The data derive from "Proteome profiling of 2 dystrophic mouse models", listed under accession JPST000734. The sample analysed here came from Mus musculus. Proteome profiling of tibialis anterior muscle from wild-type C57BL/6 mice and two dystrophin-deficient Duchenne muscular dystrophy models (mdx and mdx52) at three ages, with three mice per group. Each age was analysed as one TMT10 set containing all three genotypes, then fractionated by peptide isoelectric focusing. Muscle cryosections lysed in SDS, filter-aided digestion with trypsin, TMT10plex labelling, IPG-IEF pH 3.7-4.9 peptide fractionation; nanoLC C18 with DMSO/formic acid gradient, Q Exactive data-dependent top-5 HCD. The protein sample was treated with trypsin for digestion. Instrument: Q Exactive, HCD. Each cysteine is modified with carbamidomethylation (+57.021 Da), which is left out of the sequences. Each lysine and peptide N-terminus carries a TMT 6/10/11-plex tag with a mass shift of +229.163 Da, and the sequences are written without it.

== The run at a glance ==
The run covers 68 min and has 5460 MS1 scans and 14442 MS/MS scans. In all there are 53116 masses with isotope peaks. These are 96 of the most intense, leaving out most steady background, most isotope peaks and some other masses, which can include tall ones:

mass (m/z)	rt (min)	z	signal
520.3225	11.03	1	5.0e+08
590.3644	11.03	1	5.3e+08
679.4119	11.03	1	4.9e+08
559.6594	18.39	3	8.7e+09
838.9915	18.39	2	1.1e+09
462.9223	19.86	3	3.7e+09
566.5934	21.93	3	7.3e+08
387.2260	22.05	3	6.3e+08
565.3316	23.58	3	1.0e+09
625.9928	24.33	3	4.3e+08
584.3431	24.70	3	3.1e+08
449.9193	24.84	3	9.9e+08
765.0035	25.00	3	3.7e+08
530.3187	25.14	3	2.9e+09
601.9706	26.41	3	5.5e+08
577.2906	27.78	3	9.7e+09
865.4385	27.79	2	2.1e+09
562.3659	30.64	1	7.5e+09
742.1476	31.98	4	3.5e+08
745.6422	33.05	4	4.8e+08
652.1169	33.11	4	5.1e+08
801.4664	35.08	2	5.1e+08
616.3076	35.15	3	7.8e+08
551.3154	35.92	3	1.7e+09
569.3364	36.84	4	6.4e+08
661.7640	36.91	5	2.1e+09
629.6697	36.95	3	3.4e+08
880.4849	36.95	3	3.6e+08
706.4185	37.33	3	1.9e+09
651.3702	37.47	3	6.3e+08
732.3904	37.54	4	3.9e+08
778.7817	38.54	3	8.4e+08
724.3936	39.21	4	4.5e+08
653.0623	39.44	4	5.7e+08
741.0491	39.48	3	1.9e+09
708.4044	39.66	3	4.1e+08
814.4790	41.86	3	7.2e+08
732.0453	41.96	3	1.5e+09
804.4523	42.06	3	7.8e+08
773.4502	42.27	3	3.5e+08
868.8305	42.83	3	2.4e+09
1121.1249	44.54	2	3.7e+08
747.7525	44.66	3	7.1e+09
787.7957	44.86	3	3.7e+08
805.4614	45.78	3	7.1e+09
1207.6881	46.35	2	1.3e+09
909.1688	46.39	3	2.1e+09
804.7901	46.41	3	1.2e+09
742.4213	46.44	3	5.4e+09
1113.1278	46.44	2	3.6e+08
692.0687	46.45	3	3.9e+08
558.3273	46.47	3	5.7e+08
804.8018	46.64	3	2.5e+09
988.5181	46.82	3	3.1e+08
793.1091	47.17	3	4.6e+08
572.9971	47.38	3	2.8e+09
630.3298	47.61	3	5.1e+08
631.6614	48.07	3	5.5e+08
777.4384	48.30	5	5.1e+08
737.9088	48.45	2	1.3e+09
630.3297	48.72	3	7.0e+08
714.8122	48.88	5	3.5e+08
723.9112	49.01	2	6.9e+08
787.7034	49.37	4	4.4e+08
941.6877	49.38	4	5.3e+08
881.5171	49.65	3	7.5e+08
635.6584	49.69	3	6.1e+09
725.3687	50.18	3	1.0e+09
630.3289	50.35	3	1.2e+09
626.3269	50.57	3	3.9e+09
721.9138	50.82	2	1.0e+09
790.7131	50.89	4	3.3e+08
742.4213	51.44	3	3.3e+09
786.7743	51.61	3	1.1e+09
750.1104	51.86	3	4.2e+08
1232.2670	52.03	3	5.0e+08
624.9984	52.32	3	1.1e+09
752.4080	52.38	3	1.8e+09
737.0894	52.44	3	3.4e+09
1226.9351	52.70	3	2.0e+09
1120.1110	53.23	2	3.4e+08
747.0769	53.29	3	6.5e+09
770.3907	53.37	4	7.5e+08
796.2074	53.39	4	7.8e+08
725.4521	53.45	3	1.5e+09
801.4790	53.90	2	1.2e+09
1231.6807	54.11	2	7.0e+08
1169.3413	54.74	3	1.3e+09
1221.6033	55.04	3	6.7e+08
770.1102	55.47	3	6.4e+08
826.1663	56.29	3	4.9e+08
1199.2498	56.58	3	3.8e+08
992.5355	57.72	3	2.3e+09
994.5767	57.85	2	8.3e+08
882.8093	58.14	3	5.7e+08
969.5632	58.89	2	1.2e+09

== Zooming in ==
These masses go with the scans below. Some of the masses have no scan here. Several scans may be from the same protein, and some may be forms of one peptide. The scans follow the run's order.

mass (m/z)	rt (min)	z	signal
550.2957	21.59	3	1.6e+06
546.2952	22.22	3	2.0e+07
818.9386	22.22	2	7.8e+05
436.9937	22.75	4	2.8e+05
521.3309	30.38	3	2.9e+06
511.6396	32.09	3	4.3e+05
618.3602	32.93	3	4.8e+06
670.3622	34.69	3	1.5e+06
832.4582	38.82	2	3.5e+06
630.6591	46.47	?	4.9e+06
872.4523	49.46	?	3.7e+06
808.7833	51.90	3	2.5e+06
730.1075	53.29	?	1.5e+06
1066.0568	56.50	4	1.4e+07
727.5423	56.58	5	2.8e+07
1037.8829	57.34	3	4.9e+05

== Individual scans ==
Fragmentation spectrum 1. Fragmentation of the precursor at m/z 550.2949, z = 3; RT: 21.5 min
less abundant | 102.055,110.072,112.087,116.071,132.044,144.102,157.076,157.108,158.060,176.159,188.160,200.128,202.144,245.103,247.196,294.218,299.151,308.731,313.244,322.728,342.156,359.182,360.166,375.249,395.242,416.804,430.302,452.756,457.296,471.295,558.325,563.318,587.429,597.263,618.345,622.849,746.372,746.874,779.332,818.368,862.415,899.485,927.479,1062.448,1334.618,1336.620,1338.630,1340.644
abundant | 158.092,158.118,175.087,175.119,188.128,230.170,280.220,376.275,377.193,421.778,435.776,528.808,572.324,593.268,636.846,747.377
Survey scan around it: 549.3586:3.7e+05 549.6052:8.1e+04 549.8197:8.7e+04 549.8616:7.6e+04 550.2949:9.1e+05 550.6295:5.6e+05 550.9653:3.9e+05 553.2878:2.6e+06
Sequence: KGPEADSEW[Oxidation]R
Posterior probability: 0.90
Fragment annotation: 102.055 imm E | 112.087 imm R-17 | 157.108 y(1)-18 | 158.092 y(1)-17 | 175.119 y(1) | 230.170 whole tag | 294.218 b(1)(2+) | 322.728 b(2)(2+) | 359.182 y(2)-18 | 360.166 y(2)-17 | 377.193 y(2) | 435.776 b(4)(2+) | 471.295 b(5)(2+) | 528.808 b(6)(2+) | 563.318 b(7)-18(2+) | 572.324 b(7)(2+) | 587.429 b(1) | 593.268 y(4) | 636.846 b(8)(2+) | 779.332 y(6) | 1062.448 y(9)

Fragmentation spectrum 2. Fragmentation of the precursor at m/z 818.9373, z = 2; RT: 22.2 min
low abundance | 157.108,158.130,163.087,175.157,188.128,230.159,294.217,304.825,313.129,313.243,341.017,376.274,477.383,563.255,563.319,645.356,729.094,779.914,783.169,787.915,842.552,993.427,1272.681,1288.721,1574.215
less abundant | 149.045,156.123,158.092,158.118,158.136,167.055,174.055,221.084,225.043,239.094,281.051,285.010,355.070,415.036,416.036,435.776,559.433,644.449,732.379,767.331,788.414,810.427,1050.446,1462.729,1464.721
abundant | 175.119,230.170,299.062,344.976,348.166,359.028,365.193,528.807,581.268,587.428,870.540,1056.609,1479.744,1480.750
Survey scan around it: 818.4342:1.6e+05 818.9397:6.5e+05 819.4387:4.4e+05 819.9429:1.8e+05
Against scan 1, this peptide measures about 12.00 Da lighter. The peaks in common include that scan's b(1), b(6)(2+) and y(1). Moved by the same mass: scan 1's y(2) to 365.193, y(4) to 581.268, y(6) to 767.331, y(9) to 1050.446.
Sequence: KGPEADSEW[Trp->Kynurenin]R
Posterior probability: 0.90
Fragment annotation: 157.108 y(1)-18 | 158.092 y(1)-17 | 175.119 y(1) | 230.170 whole tag | 348.166 y(2)-17 | 365.193 y(2) | 528.807 b(6)(2+) | 559.433 a(1) | 563.255 y(4)-18 | 563.319 b(7)-18(2+) | 581.268 y(4) | 587.428 b(1) | 644.449 b(2) | 767.331 y(6) | 810.427 prec-17(2+) | 842.552 a(4) | 870.540 b(4) | 993.427 y(8) | 1050.446 y(9) | 1056.609 b(6) | 1272.681 b(8)

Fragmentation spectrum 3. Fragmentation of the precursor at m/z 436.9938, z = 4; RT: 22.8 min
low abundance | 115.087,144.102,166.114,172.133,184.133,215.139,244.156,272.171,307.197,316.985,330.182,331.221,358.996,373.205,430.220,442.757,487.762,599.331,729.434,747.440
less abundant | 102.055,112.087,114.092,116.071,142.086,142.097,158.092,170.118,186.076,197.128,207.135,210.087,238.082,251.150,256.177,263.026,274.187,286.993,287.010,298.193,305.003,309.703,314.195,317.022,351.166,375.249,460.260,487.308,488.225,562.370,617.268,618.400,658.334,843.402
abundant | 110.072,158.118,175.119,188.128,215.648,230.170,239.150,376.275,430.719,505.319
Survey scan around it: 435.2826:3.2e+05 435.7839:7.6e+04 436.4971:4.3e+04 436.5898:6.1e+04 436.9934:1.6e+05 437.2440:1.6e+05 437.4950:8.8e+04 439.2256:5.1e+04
Sequence: TEREDILGGDVRR
Posterior probability: 0.99
Fragment annotation: 102.055 imm E | 112.087 imm R-17 | 144.102 y(3)(3+) | 158.092 y(1)-17 | 166.114 y(2)(2+) | 175.119 y(1) | 207.135 y(3)-17(2+) | 215.648 y(3)(2+) | 230.170 whole tag | 314.195 y(2)-17 | 330.182 y(6)(2+) | 331.221 b(1) | 373.205 b(4)(2+) | 430.719 b(5)(2+) | 460.260 b(2) | 599.331 b(3)-17 | 658.334 b(10)(2+) | 843.402 b(5)-17

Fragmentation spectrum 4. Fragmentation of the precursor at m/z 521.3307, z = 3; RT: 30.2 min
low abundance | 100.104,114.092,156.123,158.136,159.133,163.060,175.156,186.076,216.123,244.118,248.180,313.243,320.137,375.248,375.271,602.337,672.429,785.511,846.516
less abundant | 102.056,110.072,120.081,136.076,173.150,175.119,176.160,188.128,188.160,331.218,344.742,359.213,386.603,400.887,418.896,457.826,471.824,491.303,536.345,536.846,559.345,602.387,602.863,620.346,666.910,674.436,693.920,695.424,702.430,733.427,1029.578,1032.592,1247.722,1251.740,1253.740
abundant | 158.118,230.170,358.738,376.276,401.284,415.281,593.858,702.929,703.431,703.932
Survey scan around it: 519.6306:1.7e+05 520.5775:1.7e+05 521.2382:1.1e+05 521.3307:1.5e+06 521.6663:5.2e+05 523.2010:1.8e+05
Sequence: EKIIEDK
Posterior probability: 0.99
Fragment annotation: 102.056 imm E | 230.170 whole tag | 331.218 a(1) | 358.738 b(2)(2+) | 359.213 b(1) | 376.276 y(1) | 415.281 b(3)(2+) | 471.824 b(4)(2+) | 491.303 y(2) | 536.345 b(5)(2+) | 593.858 b(6)(2+) | 602.337 y(3)-18 | 602.387 y(6)(2+) | 620.346 y(3) | 733.427 y(4) | 846.516 y(5)

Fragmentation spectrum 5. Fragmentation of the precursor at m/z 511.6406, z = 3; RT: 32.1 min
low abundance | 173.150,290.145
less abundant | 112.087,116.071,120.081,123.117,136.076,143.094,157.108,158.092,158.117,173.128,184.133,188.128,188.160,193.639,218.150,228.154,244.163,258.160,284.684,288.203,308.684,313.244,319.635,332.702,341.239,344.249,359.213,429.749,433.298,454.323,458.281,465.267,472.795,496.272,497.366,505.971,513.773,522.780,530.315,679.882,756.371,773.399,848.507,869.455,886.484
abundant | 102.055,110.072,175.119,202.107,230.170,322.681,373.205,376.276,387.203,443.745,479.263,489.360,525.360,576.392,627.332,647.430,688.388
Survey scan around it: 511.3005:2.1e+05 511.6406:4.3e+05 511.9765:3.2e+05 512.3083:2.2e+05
Sequence: REEELASLK
Posterior probability: 0.99
Fragment annotation: 102.055 imm E | 112.087 imm R-17 | 193.639 b(1)(2+) | 230.170 whole tag | 258.160 b(2)(2+) | 322.681 b(3)(2+) | 376.276 y(1) | 387.203 b(4)(2+) | 443.745 b(5)(2+) | 479.263 b(6)(2+) | 489.360 y(2) | 513.773 b(7)-18(2+) | 522.780 b(7)(2+) | 576.392 y(3) | 627.332 b(3)-17 | 647.430 y(4) | 756.371 b(4)-17 | 773.399 b(4) | 869.455 b(5)-17 | 886.484 b(5)

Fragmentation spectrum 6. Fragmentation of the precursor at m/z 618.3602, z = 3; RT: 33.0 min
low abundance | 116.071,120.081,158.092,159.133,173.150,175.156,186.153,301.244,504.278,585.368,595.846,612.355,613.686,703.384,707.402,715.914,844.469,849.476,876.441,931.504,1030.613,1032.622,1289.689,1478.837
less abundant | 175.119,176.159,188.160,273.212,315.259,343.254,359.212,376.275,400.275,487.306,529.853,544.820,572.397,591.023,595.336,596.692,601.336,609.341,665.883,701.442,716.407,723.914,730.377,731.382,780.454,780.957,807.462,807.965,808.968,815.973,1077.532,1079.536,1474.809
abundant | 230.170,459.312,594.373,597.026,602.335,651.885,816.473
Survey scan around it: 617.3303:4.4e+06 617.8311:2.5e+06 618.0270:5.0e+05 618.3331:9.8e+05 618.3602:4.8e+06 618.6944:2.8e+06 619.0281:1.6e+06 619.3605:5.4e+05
Sequence: LGSDEKEIM[Oxidation]K
Posterior probability: 0.99
Fragment annotation: 230.170 whole tag | 315.259 a(1) | 343.254 b(1) | 376.275 y(1) | 400.275 b(2) | 459.312 a(3) | 487.306 b(3) | 504.278 y(9)(3+) | 544.820 b(6)(2+) | 572.397 y(3)-64 | 597.026 prec-64(3+) | 602.335 b(4) | 609.341 b(7)(2+) | 612.355 prec-18(3+) | 665.883 b(8)(2+) | 701.442 y(4)-64 | 703.384 a(5) | 731.382 b(5)

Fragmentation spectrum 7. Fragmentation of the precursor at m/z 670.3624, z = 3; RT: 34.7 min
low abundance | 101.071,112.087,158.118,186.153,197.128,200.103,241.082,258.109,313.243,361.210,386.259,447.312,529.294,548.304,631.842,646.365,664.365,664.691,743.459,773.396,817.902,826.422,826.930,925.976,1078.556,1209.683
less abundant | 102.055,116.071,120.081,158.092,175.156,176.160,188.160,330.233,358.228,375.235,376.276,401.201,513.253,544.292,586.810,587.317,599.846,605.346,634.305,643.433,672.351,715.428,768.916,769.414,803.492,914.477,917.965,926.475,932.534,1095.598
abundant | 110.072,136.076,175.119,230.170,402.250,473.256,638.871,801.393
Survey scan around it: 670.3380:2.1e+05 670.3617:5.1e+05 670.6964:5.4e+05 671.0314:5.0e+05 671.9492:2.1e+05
Sequence: QDAQELYEAGE[Methyl]KR
Posterior probability: 0.85
Other contenders: none of these [0.15]
Fragment annotation: 101.071 imm Q | 102.055 imm E | 112.087 imm R-17 | 136.076 imm Y | 158.092 y(1)-17 | 175.119 y(1) | 200.103 internal AQ | 230.170 whole tag | 258.109 internal QE | 330.233 a(1) | 358.228 b(1) | 402.250 y(5)(2+) | 473.256 b(2) | 544.292 b(3) | 548.304 y(7)(2+) | 664.691 prec-17(3+) | 672.351 b(4) | 715.428 y(4)-17 | 768.916 y(11)(2+) | 769.414 y(11)(2+) 13C | 773.396 a(5) | 801.393 b(5) | 803.492 y(5) | 826.422 y(12)(2+) | 826.930 y(12)(2+) 13C | 914.477 b(6) | 932.534 y(6) | 1095.598 y(7)

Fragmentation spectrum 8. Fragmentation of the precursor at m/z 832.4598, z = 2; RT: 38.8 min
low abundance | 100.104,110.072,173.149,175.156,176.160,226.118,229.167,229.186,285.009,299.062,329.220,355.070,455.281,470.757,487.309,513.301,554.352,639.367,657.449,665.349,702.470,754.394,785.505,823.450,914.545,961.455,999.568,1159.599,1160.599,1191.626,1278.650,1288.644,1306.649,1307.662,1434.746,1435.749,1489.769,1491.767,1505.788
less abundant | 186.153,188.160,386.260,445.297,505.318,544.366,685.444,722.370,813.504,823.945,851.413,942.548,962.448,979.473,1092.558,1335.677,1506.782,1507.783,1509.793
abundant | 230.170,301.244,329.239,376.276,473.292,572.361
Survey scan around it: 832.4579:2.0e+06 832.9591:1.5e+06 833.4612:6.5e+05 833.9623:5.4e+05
Sequence: VGSVLQEGCEK
Posterior probability: 0.99
Fragment annotation: 230.170 whole tag | 301.244 a(1) | 329.239 b(1) | 376.276 y(1) | 386.260 b(2) | 445.297 a(3) | 455.281 b(3)-18 | 473.292 b(3) | 487.309 y(2)-18 | 505.318 y(2) | 544.366 a(4) | 554.352 b(4)-18 | 572.361 b(4) | 657.449 a(5) | 665.349 y(3) | 685.444 b(5) | 722.370 y(4) | 785.505 a(6) | 813.504 b(6) | 823.450 prec-18(2+) | 823.945 prec-17(2+) | 851.413 y(5) | 914.545 a(7) | 942.548 b(7) | 961.455 y(6)-18 | 962.448 y(6)-17 | 979.473 y(6) | 999.568 b(8) | 1092.558 y(7) | 1159.599 b(9) | 1191.626 y(8) | 1278.650 y(9) | 1288.644 b(10) | 1335.677 y(10)

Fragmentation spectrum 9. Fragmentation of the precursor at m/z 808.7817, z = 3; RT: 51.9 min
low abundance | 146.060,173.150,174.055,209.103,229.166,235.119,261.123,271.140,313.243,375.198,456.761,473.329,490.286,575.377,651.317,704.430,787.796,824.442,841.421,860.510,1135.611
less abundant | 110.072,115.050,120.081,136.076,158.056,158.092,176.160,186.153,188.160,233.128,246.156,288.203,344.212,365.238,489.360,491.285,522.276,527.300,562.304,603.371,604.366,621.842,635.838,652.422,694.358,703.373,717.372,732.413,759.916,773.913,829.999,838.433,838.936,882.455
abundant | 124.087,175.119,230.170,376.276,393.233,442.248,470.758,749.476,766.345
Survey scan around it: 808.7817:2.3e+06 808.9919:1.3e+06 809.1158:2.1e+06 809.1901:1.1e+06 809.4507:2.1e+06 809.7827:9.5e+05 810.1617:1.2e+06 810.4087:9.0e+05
Sequence: YEEDKFYLEPYLK
Posterior probability: 0.99
Fragment annotation: 120.081 imm F | 136.076 imm Y | 230.170 whole tag | 365.238 a(1) | 376.276 y(1) | 393.233 b(1) | 489.360 y(2) | 522.276 b(2) | 562.304 b(5)(2+) | 635.838 b(6)(2+) | 651.317 b(3) | 652.422 y(3) | 717.372 b(7)(2+) | 749.476 y(4) | 766.345 b(4) | 773.913 b(8)(2+) | 829.999 y(9)(2+) | 838.433 b(9)(2+) | 838.936 b(9)(2+) 13C | 860.510 y(5)-18

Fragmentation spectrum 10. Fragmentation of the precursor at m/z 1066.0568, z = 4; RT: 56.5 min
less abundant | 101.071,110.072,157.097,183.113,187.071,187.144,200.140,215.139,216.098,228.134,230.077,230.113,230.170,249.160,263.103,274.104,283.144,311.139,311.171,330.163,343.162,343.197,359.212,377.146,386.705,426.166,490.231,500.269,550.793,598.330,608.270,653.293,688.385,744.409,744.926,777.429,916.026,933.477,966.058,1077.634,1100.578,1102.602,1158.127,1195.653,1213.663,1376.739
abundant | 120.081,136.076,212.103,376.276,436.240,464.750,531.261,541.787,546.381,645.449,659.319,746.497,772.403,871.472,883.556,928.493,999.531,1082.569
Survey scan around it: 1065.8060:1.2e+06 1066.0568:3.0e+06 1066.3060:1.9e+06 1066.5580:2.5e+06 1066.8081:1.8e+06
Sequence: EGDQIVGATIYFDNLQSGEVTQLLNTM[Oxidation]GHHTVGLK picked at isotope +1
Posterior probability: 0.85
Other contenders: none of these [0.15]
Fragment annotation: 101.071 imm Q | 110.072 imm H | 120.081 imm F | 136.076 imm Y | 157.097 internal VG | 187.071 internal GE | 187.144 internal TI-28 | 200.140 internal NL-28 | 212.103 internal TQ-18 | 215.139 internal TI | 216.098 internal QS | 228.134 internal NL | 230.077 internal DN | 230.113 internal TQ | 230.170 whole tag | 263.103 internal FD | 274.104 internal SGE | 283.144 internal YF-28 | 311.139 internal YF | 330.163 internal EVT | 343.162 internal DNL | 343.197 internal TQL | 359.212 b(1) | 376.276 y(1) | 377.146 internal FDN | 426.166 internal YFD | 490.231 internal FDNL | 531.261 b(3) | 546.381 y(3) | 645.449 y(4) | 659.319 b(4) | 744.409 a(5) | 746.497 y(5) | 772.403 b(5) | 871.472 b(6) | 883.556 y(6) | 928.493 b(7) | 999.531 b(8) | 1077.634 y(8) | 1082.569 b(9)-18 | 1100.578 b(9) | 1195.653 b(10)-18 | 1213.663 b(10)

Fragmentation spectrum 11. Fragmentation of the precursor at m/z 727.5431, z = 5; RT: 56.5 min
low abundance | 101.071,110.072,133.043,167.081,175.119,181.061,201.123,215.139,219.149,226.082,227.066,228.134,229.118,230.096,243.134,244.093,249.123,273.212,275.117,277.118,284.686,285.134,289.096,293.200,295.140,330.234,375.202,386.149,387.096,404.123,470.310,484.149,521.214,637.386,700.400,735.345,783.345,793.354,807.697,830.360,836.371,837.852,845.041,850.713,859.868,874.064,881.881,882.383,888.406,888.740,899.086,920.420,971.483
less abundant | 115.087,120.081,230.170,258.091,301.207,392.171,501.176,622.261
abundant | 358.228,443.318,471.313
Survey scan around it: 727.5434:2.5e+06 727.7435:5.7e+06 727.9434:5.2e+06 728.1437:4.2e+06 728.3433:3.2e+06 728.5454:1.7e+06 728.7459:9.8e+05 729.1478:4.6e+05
Sequence: unidentified

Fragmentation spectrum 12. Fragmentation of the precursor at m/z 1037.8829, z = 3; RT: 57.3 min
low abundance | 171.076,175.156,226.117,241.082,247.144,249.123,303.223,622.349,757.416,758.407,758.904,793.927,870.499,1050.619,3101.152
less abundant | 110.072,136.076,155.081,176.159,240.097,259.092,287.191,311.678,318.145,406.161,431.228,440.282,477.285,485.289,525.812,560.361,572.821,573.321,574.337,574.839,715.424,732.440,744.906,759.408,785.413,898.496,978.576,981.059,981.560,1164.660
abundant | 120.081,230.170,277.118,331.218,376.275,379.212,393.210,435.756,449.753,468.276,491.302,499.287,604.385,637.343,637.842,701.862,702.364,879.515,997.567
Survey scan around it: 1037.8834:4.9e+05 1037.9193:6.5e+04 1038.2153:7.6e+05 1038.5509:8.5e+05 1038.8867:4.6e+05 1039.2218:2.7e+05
Sequence: THPGYLVFEEIASTSSGQVFQLDK
Posterior probability: 0.99
Fragment annotation: 110.072 imm H | 120.081 imm F | 136.076 imm Y | 155.081 internal PG | 230.170 whole tag | 241.082 internal EE-18 | 247.144 internal VF | 249.123 internal FE-28 | 259.092 internal EE | 277.118 internal FE | 303.223 a(1) | 311.678 b(4)(2+) | 318.145 internal PGY | 331.218 b(1) | 376.275 y(1) | 393.210 b(5)(2+) | 406.161 internal FEE | 431.228 internal PGYL | 440.282 a(2) | 449.753 b(6)(2+) | 468.276 b(2) | 491.302 y(2) | 499.287 b(7)(2+) | 572.821 b(8)(2+) | 573.321 b(8)(2+) 13C | 604.385 y(3) | 622.349 b(4) | 637.343 b(9)(2+) | 637.842 b(9)(2+) 13C | 701.862 b(10)(2+) | 702.364 b(10)(2+) 13C | 715.424 y(4)-17 | 732.440 y(4) | 757.416 a(5) | 758.407 b(11)(2+) | 758.904 b(11)(2+) 13C | 785.413 b(5) | 793.927 b(12)(2+) | 870.499 a(6) | 879.515 y(5) | 898.496 b(6) | 978.576 y(6) | 997.567 b(7)

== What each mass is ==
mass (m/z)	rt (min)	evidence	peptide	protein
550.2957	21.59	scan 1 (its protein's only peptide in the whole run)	KGPEADSEW[Oxidation]R	Eif3a (rests on one peptide)
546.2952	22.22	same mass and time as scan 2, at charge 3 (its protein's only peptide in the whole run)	KGPEADSEW[Trp->Kynurenin]R	Eif3a (rests on one peptide)
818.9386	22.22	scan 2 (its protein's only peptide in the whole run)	KGPEADSEW[Trp->Kynurenin]R	Eif3a (rests on one peptide)
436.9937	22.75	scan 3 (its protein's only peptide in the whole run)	TEREDILGGDVRR	Xirp2 (rests on one peptide)
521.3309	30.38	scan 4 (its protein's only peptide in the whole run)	EKIIEDK	Zc3h15 (rests on one peptide)
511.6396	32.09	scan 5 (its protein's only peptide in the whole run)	REEELASLK	Mocs3 (rests on one peptide)
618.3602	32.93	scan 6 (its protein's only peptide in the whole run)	LGSDEKEIM[Oxidation]K	Tinagl1 (rests on one peptide)
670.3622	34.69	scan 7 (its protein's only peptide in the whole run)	QDAQELYEAGE[Methyl]KR	Anxa4 (rests on one peptide)
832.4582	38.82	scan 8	VGSVLQEGCEK	Sdha
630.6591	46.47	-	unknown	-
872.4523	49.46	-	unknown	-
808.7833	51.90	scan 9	YEEDKFYLEPYLK	Uqcrb
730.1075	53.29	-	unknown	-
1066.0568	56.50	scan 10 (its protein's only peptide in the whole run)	EGDQIVGATIYFDNLQSGEVTQLLNTM[Oxidation]GHHTVGLK picked at isotope +1	Ahnak (rests on one peptide)
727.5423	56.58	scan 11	unknown	-
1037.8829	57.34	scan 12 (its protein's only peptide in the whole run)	THPGYLVFEEIASTSSGQVFQLDK	Hmcn2 (rests on one peptide)